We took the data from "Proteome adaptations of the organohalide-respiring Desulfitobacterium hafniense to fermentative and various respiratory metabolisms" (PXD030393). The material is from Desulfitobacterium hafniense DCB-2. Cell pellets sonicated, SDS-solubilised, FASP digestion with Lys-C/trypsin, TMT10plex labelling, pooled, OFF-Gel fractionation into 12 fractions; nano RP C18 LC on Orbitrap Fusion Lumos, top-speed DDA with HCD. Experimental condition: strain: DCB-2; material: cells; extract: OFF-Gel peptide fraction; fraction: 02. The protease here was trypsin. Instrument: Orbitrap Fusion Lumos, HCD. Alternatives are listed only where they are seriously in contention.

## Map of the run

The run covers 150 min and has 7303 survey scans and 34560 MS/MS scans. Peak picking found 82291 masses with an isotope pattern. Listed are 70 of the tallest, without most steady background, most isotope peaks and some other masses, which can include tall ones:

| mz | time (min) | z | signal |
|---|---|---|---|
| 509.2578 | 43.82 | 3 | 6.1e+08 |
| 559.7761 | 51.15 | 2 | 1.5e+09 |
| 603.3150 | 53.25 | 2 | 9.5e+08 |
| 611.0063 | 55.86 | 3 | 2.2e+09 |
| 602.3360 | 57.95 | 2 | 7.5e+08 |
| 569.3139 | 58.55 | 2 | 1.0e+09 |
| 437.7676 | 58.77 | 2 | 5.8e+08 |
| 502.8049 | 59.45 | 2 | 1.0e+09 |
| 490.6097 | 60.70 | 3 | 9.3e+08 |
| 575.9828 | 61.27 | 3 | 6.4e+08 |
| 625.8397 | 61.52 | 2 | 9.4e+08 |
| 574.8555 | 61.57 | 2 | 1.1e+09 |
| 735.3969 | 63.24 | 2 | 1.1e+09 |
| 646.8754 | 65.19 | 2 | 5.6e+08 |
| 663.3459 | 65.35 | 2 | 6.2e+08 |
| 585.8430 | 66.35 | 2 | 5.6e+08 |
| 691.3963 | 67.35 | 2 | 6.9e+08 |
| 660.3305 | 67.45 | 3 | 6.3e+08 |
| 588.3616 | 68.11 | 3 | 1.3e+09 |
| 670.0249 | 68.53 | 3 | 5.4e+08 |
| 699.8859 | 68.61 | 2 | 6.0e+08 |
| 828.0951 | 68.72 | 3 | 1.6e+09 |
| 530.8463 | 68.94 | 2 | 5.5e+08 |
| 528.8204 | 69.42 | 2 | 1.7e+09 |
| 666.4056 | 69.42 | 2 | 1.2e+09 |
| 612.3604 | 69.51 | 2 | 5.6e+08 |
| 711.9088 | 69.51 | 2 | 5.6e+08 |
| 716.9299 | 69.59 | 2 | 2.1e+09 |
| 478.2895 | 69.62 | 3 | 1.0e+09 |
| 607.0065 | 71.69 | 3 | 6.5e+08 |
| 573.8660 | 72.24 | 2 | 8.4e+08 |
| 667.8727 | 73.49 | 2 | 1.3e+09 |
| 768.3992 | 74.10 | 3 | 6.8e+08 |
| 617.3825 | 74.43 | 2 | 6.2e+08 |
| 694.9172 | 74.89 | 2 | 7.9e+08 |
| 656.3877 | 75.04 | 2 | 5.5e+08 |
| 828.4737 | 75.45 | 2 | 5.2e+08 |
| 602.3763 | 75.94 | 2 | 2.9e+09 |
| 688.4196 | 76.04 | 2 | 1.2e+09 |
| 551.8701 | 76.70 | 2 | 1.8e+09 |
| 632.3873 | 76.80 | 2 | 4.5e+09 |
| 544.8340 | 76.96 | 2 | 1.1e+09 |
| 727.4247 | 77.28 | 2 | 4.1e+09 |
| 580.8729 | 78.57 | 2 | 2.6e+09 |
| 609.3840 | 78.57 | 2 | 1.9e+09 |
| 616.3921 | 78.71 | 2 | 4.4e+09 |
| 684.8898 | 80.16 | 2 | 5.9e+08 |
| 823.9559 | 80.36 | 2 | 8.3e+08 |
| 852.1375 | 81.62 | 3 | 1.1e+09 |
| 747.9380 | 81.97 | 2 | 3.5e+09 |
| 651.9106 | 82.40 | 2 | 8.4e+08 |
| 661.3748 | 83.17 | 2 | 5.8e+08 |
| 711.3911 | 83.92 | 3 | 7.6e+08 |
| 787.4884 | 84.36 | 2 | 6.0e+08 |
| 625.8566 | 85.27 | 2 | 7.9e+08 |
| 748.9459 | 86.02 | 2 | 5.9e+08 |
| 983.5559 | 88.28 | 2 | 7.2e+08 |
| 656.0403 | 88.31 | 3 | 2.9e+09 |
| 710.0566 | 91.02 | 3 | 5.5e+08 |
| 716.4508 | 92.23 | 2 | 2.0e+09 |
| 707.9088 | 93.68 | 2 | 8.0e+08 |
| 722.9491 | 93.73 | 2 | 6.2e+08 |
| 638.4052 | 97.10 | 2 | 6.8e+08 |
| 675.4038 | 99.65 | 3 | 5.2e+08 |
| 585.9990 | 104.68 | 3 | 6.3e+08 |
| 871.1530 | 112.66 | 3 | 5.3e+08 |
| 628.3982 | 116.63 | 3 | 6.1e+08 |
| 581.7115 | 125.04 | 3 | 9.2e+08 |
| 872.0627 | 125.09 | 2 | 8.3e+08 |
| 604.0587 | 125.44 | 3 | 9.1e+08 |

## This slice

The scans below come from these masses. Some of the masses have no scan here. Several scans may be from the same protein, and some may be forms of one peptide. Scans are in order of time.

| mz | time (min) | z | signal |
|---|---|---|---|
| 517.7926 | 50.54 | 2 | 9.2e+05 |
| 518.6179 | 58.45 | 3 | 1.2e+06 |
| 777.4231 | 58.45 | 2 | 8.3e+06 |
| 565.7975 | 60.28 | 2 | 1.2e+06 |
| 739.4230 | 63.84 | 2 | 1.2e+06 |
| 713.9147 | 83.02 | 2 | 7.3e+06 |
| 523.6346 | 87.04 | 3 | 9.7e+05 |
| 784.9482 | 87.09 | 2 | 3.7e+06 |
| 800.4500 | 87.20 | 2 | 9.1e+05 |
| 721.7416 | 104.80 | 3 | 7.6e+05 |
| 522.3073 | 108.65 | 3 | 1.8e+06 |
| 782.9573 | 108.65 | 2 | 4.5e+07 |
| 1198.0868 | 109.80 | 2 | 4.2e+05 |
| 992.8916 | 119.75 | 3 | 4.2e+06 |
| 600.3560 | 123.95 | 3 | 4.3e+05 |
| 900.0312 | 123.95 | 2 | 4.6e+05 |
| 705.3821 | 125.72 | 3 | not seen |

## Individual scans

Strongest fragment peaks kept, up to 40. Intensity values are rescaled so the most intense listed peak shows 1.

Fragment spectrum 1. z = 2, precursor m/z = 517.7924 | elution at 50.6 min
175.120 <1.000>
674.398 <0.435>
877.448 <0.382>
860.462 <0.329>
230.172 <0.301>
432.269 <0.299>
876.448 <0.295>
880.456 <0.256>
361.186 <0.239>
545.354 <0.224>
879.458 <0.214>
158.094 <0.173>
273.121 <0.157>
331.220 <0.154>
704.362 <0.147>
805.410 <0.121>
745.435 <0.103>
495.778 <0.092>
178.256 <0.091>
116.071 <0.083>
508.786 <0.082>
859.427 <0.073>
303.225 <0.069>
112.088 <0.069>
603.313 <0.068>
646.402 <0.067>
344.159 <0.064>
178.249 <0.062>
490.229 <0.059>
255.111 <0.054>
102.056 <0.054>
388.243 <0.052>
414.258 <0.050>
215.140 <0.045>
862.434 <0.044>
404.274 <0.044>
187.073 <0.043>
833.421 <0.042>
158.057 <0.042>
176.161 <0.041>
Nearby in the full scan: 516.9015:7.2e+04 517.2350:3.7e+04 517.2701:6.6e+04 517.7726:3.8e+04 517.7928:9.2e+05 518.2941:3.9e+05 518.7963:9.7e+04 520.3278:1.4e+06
Labelled peaks:
m/z 175.120: y1 +R
m/z 361.186: y3 +AD
m/z 490.229: y4 +E
m/z 603.313: y5 +I
m/z 704.362: y6 +T
m/z 331.220: b1 +(tmt)-T
m/z 432.269: b2 +T
m/z 545.354: b3 +I
m/z 674.398: b4 +E
m/z 745.435: b5 +A
m/z 860.462: b6 +D
m/z 158.094: y1-NH3
m/z 273.121: y2-NH3
m/z 344.159: y3-NH3
m/z 414.258: b2-H2O
m/z 303.225: a1
m/z 404.274: a2
m/z 646.402: a4
m/z 508.786: precursor-H2O^2+
m/z 187.073: AD internal
m/z 215.140: TI internal
m/z 102.056: imm E
m/z 112.088: imm R-NH3
m/z 230.172: cleaved tag
Interpretation: (tmt)-TTIEADR
Confidence in the match: 99%
From: ABC transporter, CydDC cysteine exporter (CydDC-E) family, permease/ATP-binding protein CydD (Dhaf_1312, B8G250)

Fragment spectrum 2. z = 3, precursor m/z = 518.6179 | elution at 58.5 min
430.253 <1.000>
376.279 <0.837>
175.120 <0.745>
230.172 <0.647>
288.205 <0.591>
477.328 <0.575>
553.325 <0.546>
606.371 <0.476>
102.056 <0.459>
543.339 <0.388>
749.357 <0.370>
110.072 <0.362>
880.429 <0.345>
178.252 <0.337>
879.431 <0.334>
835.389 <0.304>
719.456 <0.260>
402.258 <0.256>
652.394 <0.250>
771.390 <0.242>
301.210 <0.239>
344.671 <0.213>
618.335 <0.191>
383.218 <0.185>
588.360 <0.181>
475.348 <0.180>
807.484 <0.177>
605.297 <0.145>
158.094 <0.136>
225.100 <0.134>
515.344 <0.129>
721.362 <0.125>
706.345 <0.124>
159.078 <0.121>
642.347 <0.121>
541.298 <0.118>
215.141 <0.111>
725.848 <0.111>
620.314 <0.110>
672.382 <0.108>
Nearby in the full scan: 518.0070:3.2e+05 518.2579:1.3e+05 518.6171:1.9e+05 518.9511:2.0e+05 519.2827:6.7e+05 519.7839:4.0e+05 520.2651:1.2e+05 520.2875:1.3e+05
Labelled peaks:
m/z 376.279: y1 +K(tmt)
m/z 477.328: y2 +T
m/z 606.371: y3 +E
m/z 719.456: y4 +I
m/z 605.297: b3 +(tmt)-M(ox)NN
m/z 706.345: b4 +T
m/z 835.389: b5 +E
m/z 588.360: y3-H2O
m/z 541.298: b3-CH4SO
m/z 642.347: b4-CH4SO
m/z 771.390: b5-CH4SO
m/z 102.056: imm E
m/z 230.172: cleaved tag
Interpretation: (tmt)-M(ox)NNTEIETK(tmt)
Confidence in the match: 99%
From: Uncharacterized protein (Dhaf_3172, B8G1E2)

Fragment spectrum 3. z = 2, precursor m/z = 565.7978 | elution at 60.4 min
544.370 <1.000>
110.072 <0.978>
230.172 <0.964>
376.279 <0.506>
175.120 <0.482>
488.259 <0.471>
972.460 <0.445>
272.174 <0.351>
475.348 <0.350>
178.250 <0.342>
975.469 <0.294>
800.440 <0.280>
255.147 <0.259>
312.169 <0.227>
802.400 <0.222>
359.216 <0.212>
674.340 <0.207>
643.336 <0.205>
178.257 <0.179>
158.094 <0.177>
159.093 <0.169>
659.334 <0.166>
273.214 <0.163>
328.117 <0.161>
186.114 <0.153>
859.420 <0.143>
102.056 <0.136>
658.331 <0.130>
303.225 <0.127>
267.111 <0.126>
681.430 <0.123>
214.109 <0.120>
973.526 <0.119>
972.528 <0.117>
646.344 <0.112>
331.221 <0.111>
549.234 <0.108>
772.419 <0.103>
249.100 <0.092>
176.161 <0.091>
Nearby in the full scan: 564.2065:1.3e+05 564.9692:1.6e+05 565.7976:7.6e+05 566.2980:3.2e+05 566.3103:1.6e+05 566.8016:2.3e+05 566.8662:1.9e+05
Labelled peaks:
m/z 175.120: y1 +R
m/z 272.174: y2 +P
m/z 643.336: y5 +WQG
m/z 359.216: b1 +(tmt)-E
m/z 488.259: b2 +E
m/z 674.340: b3 +W
m/z 802.400: b4 +Q
m/z 859.420: b5 +G
m/z 158.094: y1-NH3
m/z 255.147: y2-NH3
m/z 312.169: y3-NH3
m/z 331.221: a1
m/z 646.344: a3
m/z 102.056: imm E
m/z 159.093: imm W
m/z 230.172: cleaved tag
Interpretation: (tmt)-EEWQGPR
Confidence in the match: 99%
From: Amidohydrolase (Dhaf_2941, B8FYP1)

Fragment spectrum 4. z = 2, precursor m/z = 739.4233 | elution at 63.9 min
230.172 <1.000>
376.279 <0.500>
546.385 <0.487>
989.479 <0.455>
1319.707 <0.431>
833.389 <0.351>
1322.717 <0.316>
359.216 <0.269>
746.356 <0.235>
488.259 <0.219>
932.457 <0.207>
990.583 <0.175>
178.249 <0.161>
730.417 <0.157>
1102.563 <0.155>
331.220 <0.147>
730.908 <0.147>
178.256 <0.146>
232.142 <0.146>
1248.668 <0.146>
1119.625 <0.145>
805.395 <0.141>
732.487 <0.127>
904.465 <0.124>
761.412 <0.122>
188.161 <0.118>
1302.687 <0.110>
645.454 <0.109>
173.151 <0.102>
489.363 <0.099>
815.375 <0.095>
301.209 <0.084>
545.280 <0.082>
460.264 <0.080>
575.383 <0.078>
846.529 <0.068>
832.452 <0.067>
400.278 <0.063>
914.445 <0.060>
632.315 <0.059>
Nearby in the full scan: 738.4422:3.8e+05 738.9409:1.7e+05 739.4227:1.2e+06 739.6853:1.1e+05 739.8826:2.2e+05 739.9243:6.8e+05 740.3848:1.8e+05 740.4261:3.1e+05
Labelled peaks:
m/z 376.279: y1 +K(tmt)
m/z 489.363: y2 +I
m/z 546.385: y3 +G
m/z 645.454: y4 +V
m/z 732.487: y5 +S
m/z 846.529: y6 +N
m/z 990.583: y8 +GS
m/z 1119.625: y9 +E
m/z 359.216: b1 +(tmt)-E
m/z 488.259: b2 +E
m/z 545.280: b3 +G
m/z 632.315: b4 +S
m/z 746.356: b5 +N
m/z 833.389: b6 +S
m/z 932.457: b7 +V
m/z 989.479: b8 +G
m/z 1102.563: b9 +I
m/z 815.375: b6-H2O
m/z 914.445: b7-H2O
m/z 331.220: a1
m/z 460.264: a2
m/z 805.395: a6
m/z 904.465: a7
m/z 730.417: precursor-H2O^2+
m/z 730.908: precursor-NH3^2+
m/z 230.172: cleaved tag
Interpretation: (tmt)-EEGSNSVGIK(tmt)
Confidence in the match: 99%
From: Stage 0 sporulation protein A homolog (Dhaf_3686, B8FR15)

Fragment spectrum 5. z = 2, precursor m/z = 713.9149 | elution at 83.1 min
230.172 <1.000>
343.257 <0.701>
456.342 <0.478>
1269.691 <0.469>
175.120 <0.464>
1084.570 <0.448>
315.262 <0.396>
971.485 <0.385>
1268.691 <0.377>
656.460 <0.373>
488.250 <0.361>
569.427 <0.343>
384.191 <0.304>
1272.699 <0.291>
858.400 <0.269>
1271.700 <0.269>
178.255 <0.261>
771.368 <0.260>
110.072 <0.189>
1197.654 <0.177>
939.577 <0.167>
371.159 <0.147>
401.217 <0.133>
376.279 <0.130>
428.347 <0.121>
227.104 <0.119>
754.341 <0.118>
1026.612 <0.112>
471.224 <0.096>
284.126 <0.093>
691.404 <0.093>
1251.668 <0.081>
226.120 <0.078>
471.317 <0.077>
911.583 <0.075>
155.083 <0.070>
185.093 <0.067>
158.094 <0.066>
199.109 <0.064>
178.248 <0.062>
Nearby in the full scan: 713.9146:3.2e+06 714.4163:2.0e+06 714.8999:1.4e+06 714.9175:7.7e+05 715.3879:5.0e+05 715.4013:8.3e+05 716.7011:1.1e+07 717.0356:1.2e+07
Labelled peaks:
m/z 175.120: y1 +R
m/z 401.217: y3 +PE
m/z 488.250: y4 +S
m/z 771.368: y7 +PGE
m/z 858.400: y8 +S
m/z 971.485: y9 +L
m/z 1084.570: y10 +I
m/z 343.257: b1 +(tmt)-L
m/z 456.342: b2 +I
m/z 569.427: b3 +L
m/z 656.460: b4 +S
m/z 939.577: b7 +PGE
m/z 1026.612: b8 +S
m/z 158.094: y1-NH3
m/z 384.191: y3-NH3
m/z 471.224: y4-NH3
m/z 754.341: y7-NH3
m/z 315.262: a1
m/z 428.347: a2
m/z 911.583: a7
m/z 155.083: PG internal
m/z 185.093: SP internal
m/z 199.109: PE-CO internal
m/z 227.104: PE internal
m/z 284.126: PGE internal
m/z 371.159: SPGE internal
m/z 230.172: cleaved tag
Interpretation: (tmt)-LILSPGESPER
Confidence in the match: 99%
From: D-alanine--D-alanyl carrier protein ligase (dltA, B8FZF0)

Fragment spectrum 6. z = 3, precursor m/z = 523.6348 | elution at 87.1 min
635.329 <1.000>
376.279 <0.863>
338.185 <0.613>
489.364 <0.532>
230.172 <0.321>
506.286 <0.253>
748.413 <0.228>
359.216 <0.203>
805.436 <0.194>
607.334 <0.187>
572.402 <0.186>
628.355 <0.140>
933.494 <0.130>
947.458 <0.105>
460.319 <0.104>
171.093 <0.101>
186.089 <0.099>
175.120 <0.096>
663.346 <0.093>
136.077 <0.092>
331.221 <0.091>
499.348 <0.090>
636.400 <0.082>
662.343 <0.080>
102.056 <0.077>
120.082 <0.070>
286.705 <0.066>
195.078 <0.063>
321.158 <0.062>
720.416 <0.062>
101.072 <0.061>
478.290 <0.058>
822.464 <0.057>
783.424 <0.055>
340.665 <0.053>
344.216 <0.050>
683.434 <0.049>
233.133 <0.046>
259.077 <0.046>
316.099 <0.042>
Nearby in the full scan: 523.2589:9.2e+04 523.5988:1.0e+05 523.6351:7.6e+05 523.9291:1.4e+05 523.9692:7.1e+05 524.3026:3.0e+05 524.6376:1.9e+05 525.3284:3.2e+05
Labelled peaks:
m/z 376.279: y1 +K(tmt)
m/z 489.364: y2 +I
m/z 636.400: y3 +M(ox)
m/z 359.216: b1 +(tmt)-E
m/z 506.286: b2 +F
m/z 635.329: b3 +E
m/z 748.413: b4 +I
m/z 805.436: b5 +G
m/z 933.494: b6 +Q
m/z 572.402: y3-CH4SO
m/z 331.221: a1
m/z 478.290: a2
m/z 607.334: a3
m/z 720.416: a4
m/z 186.089: GQ internal
m/z 101.072: imm Q
m/z 102.056: imm E
m/z 120.082: imm F
m/z 230.172: cleaved tag
Interpretation: (tmt)-EFEIGQM(ox)IK(tmt)
Confidence in the match: 99%
From: D-alanine--D-alanyl carrier protein ligase (dltA, B8FZF0)

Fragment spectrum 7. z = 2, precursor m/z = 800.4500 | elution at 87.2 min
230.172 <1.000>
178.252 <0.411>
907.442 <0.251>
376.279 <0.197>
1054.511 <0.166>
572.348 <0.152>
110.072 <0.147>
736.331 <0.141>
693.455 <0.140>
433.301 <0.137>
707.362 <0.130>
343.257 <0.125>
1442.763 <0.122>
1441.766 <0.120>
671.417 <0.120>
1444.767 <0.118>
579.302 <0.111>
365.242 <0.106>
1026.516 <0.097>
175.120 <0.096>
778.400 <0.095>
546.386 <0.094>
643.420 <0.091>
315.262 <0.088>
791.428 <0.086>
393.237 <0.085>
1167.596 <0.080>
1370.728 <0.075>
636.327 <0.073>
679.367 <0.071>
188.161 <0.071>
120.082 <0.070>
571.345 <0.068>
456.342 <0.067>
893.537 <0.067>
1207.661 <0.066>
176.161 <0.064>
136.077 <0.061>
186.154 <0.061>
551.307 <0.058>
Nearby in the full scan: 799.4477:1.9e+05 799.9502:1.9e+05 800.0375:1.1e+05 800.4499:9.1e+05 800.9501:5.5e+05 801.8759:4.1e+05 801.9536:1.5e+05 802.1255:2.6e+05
Labelled peaks:
m/z 376.279: y1 +K(tmt)
m/z 433.301: y2 +G
m/z 546.386: y3 +I
m/z 693.455: y4 +F
m/z 893.537: y6 +AE
m/z 1207.661: y10
m/z 393.237: b1 +(tmt)-Y
m/z 579.302: b3 +GE
m/z 636.327: b4 +G
m/z 707.362: b5 +A
m/z 778.400: b6 +A
m/z 907.442: b7 +E
m/z 1054.511: b8 +F
m/z 1167.596: b9 +I
m/z 365.242: a1
m/z 551.307: a3
m/z 679.367: a5
m/z 1026.516: a8
m/z 120.082: imm F
m/z 136.077: imm Y
m/z 230.172: cleaved tag
Interpretation: (tmt)-YGEGAAEFIGK(tmt)
Confidence in the match: 99%
From: Transcriptional regulator, MerR family (Dhaf_2100, B8FRZ8)

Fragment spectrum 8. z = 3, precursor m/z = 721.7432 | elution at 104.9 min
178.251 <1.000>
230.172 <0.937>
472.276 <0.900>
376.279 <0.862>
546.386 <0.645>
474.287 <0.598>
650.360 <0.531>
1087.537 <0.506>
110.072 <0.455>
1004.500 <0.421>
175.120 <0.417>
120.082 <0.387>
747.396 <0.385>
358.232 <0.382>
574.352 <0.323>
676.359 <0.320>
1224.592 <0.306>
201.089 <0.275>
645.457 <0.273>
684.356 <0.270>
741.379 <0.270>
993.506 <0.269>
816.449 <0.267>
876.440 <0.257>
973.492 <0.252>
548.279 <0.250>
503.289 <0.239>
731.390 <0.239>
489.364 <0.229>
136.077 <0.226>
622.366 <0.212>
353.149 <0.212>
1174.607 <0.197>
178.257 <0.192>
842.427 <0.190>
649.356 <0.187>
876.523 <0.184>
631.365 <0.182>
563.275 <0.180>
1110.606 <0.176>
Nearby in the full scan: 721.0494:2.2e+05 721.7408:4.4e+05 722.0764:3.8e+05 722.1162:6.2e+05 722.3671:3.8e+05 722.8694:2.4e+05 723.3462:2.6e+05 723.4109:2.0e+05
Labelled peaks:
m/z 376.279: y1 +K(tmt)
m/z 489.364: y2 +I
m/z 546.386: y3 +G
m/z 645.457: y4 +V
m/z 876.523: y6 +C(cam)A
m/z 563.275: b3 +(tmt)-GM(ox)E
m/z 676.359: b4 +L
m/z 747.396: b5 +A
m/z 876.440: b6 +E
m/z 1004.500: b7 +Q
m/z 1174.607: b9 +LG
m/z 1110.606: b9-CH4SO
m/z 230.172: cleaved tag
Interpretation: (tmt)-GM(ox)ELAEQLGIC(cam)AVGIK(tmt)
Confidence in the match: 99%
From: Malate/L-lactate dehydrogenase (Dhaf_1965, B8FR90)

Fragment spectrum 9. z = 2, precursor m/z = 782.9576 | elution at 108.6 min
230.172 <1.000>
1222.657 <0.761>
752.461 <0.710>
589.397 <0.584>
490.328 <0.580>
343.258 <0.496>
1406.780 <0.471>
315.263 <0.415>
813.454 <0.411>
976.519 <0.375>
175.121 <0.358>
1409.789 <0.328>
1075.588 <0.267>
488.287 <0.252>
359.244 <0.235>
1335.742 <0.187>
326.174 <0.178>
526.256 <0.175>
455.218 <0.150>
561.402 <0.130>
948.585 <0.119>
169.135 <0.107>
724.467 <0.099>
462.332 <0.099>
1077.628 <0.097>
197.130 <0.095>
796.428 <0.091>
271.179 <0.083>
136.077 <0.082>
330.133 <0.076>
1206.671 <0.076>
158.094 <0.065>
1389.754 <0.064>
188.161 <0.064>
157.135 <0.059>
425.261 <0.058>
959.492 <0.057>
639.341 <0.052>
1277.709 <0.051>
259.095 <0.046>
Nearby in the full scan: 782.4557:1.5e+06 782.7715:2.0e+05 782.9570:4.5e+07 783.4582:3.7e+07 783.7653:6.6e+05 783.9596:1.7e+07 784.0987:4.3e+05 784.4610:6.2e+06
Labelled peaks:
m/z 175.121: y1 +R
m/z 359.244: y3 +AI
m/z 488.287: y4 +E
m/z 813.454: y7 +PVE
m/z 976.519: y8 +Y
m/z 1075.588: y9 +V
m/z 1222.657: y10 +F
m/z 343.258: b1 +(tmt)-I
m/z 490.328: b2 +F
m/z 589.397: b3 +V
m/z 752.461: b4 +Y
m/z 948.585: b6 +PV
m/z 1077.628: b7 +E
m/z 1206.671: b8 +E
m/z 1277.709: b9 +A
m/z 158.094: y1-NH3
m/z 271.179: y2-NH3
m/z 796.428: y7-NH3
m/z 959.492: y8-NH3
m/z 315.263: a1
m/z 462.332: a2
m/z 561.402: a3
m/z 724.467: a4
m/z 169.135: PV-CO internal
m/z 197.130: PV internal
m/z 259.095: EE internal
m/z 326.174: PVE internal
m/z 330.133: EEA internal
m/z 455.218: PVEE internal
m/z 526.256: PVEEA internal
m/z 639.341: PVEEAI internal
m/z 136.077: imm Y
m/z 230.172: cleaved tag
Interpretation: (tmt)-IFVYPVEEAIR
Confidence in the match: 99%
From: Nitrogen regulatory protein P-II (Dhaf_1065, B8FZQ1)

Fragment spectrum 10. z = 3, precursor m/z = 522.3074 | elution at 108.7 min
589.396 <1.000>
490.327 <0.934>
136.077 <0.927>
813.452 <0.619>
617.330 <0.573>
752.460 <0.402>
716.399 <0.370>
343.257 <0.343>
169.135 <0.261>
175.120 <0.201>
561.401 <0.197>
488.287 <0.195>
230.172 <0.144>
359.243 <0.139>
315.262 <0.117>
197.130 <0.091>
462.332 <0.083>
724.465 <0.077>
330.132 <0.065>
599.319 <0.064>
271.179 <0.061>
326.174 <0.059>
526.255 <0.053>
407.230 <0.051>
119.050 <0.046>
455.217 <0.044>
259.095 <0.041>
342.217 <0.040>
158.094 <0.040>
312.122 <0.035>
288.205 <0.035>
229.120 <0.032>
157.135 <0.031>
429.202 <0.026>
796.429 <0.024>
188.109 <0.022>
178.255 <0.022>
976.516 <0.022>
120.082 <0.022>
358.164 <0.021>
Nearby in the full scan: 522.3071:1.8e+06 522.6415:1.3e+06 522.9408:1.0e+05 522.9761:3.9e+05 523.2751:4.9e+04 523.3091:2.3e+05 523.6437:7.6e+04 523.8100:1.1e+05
Same neutral mass as scan 9, in a different charge state and at about the same time. Shared peaks include that scan's b2, b3, b4, y1, y3, y4, y7 and y8.
Labelled peaks:
m/z 175.120: y1 +R
m/z 288.205: y2 +I
m/z 359.243: y3 +A
m/z 488.287: y4 +E
m/z 617.330: y5 +E
m/z 716.399: y6 +V
m/z 813.452: y7 +P
m/z 407.230: y7^2+
m/z 976.516: y8 +Y
m/z 343.257: b1 +(tmt)-I
m/z 490.327: b2 +F
m/z 589.396: b3 +V
m/z 752.460: b4 +Y
m/z 158.094: y1-NH3
m/z 271.179: y2-NH3
m/z 342.217: y3-NH3
m/z 599.319: y5-H2O
m/z 796.429: y7-NH3
m/z 315.262: a1
m/z 462.332: a2
m/z 561.401: a3
m/z 724.465: a4
m/z 169.135: PV-CO internal
m/z 197.130: PV internal
m/z 229.120: VE internal
m/z 259.095: EE internal
m/z 312.122: EEA-H2O internal
m/z 326.174: PVE internal
m/z 330.132: EEA internal
m/z 358.164: VEE internal
m/z 429.202: VEEA internal
m/z 455.217: PVEE internal
m/z 526.255: PVEEA internal
m/z 120.082: imm F
m/z 136.077: imm Y
m/z 230.172: cleaved tag
Interpretation: (tmt)-IFVYPVEEAIR
Confidence in the match: 99%
From: Nitrogen regulatory protein P-II (Dhaf_1065, B8FZQ1)

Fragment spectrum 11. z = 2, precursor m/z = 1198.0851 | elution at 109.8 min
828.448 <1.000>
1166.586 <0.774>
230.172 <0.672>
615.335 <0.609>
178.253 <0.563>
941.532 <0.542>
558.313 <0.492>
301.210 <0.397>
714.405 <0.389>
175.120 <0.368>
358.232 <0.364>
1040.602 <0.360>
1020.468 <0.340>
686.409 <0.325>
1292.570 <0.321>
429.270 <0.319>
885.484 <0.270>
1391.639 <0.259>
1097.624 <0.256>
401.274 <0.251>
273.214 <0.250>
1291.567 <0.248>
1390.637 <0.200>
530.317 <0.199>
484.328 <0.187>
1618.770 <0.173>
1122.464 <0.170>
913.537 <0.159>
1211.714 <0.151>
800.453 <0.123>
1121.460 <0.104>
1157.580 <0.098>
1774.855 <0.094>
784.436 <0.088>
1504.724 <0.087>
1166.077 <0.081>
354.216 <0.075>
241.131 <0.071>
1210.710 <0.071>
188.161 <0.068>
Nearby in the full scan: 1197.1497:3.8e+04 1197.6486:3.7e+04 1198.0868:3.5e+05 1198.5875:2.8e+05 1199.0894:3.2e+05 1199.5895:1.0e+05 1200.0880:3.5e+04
Labelled peaks: nothing assigned
Interpretation: no peptide assigned

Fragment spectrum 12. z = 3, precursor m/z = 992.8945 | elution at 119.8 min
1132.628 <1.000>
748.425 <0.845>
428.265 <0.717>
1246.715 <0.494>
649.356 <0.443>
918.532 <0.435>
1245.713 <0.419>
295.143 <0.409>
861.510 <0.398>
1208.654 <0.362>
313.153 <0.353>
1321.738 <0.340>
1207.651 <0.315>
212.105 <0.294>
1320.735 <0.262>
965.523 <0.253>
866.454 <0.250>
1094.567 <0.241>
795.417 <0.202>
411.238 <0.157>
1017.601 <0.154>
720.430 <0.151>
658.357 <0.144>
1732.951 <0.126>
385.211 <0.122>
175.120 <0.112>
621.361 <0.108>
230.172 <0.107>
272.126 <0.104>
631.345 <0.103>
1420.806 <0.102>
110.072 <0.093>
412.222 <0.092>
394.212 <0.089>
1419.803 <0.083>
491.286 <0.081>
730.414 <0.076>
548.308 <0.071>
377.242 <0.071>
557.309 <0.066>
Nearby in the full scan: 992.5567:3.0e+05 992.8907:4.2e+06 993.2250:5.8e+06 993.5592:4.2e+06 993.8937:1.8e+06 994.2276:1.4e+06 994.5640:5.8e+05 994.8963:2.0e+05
Labelled peaks: nothing assigned
Interpretation: not identified

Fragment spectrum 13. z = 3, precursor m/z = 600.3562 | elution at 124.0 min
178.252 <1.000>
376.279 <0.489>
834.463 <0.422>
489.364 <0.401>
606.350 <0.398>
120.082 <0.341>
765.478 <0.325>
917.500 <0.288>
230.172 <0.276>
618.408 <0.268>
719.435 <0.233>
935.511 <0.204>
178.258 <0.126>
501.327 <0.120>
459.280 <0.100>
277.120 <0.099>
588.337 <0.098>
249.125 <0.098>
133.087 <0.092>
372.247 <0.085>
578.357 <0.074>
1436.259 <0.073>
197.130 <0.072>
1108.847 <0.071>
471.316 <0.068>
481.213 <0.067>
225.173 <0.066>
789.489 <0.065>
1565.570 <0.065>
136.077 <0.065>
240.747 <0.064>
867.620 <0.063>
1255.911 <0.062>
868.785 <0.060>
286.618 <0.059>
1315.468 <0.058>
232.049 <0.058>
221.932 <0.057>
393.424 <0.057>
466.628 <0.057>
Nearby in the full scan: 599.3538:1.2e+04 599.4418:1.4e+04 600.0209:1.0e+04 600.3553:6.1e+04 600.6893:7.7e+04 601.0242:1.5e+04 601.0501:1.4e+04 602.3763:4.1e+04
Labelled peaks:
m/z 376.279: y1 +K(tmt)
m/z 489.364: y2 +L
m/z 618.408: y3 +E
m/z 765.478: y4 +F
m/z 372.247: b2 +(tmt)-AA
m/z 459.280: b3 +S
m/z 606.350: b4 +F
m/z 719.435: b5 +L
m/z 834.463: b6 +D
m/z 935.511: b7 +T
m/z 588.337: b4-H2O
m/z 917.500: b7-H2O
m/z 578.357: a4
m/z 249.125: FE-CO internal
m/z 277.120: FE internal
m/z 120.082: imm F
m/z 230.172: cleaved tag
Interpretation: (tmt)-AASFLDTVFELK(tmt)
Confidence in the match: 99%
From: Metal dependent phosphohydrolase (Dhaf_3619, B8FQU9)

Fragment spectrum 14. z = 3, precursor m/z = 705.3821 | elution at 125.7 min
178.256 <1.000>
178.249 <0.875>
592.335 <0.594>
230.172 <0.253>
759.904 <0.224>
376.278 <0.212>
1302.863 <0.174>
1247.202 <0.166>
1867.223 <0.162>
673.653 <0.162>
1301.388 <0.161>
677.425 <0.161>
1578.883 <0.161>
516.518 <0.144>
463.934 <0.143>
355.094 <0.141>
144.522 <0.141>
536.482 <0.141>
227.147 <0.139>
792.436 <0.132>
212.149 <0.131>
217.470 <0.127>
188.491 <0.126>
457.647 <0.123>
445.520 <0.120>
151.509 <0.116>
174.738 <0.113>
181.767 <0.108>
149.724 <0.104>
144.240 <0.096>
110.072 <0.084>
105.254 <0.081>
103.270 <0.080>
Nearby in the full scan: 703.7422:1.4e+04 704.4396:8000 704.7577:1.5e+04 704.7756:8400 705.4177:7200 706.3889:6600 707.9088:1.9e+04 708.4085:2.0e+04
Labelled peaks: nothing assigned
Interpretation: unidentified

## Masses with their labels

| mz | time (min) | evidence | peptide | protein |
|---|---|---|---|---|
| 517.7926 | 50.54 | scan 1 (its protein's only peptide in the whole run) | (tmt)-TTIEADR | ABC transporter, CydDC cysteine exporter (CydDC-E) family, permease/ATP-binding protein CydD (B8G250) (rests on one peptide) |
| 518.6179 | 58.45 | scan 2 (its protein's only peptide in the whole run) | (tmt)-M(ox)NNTEIETK(tmt) | Uncharacterized protein (B8G1E2) (rests on one peptide) |
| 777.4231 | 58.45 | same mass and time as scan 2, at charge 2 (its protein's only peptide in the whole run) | (tmt)-M(ox)NNTEIETK(tmt) | Uncharacterized protein (B8G1E2) (rests on one peptide) |
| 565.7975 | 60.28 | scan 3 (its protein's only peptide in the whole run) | (tmt)-EEWQGPR | Amidohydrolase (B8FYP1) (rests on one peptide) |
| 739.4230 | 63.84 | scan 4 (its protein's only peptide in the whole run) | (tmt)-EEGSNSVGIK(tmt) | Stage 0 sporulation protein A homolog (B8FR15) (rests on one peptide) |
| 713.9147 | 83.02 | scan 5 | (tmt)-LILSPGESPER | dltA |
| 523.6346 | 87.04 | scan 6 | (tmt)-EFEIGQM(ox)IK(tmt) | dltA |
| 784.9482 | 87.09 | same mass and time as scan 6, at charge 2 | (tmt)-EFEIGQM(ox)IK(tmt) | dltA |
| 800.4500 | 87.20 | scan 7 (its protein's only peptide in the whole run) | (tmt)-YGEGAAEFIGK(tmt) | Transcriptional regulator, MerR family (B8FRZ8) (rests on one peptide) |
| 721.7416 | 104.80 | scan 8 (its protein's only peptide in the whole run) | (tmt)-GM(ox)ELAEQLGIC(cam)AVGIK(tmt) | Malate/L-lactate dehydrogenase (B8FR90) (rests on one peptide) |
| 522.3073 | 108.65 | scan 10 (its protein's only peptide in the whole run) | (tmt)-IFVYPVEEAIR | Nitrogen regulatory protein P-II (B8FZQ1) (rests on one peptide) |
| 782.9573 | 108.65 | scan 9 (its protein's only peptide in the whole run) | (tmt)-IFVYPVEEAIR | Nitrogen regulatory protein P-II (B8FZQ1) (rests on one peptide) |
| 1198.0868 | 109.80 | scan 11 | unlabelled | - |
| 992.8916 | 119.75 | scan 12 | unlabelled | - |
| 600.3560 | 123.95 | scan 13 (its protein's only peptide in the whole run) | (tmt)-AASFLDTVFELK(tmt) | Metal dependent phosphohydrolase (B8FQU9) (rests on one peptide) |
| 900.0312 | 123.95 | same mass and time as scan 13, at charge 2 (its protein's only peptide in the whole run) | (tmt)-AASFLDTVFELK(tmt) | Metal dependent phosphohydrolase (B8FQU9) (rests on one peptide) |
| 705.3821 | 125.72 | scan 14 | unlabelled | - |

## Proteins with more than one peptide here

- Scans 5 and 6: 2 peptides of D-alanine--D-alanyl carrier protein ligase (dltA, B8FZF0). These scans cover residues 101-111 and 458-466 of its 506 residues.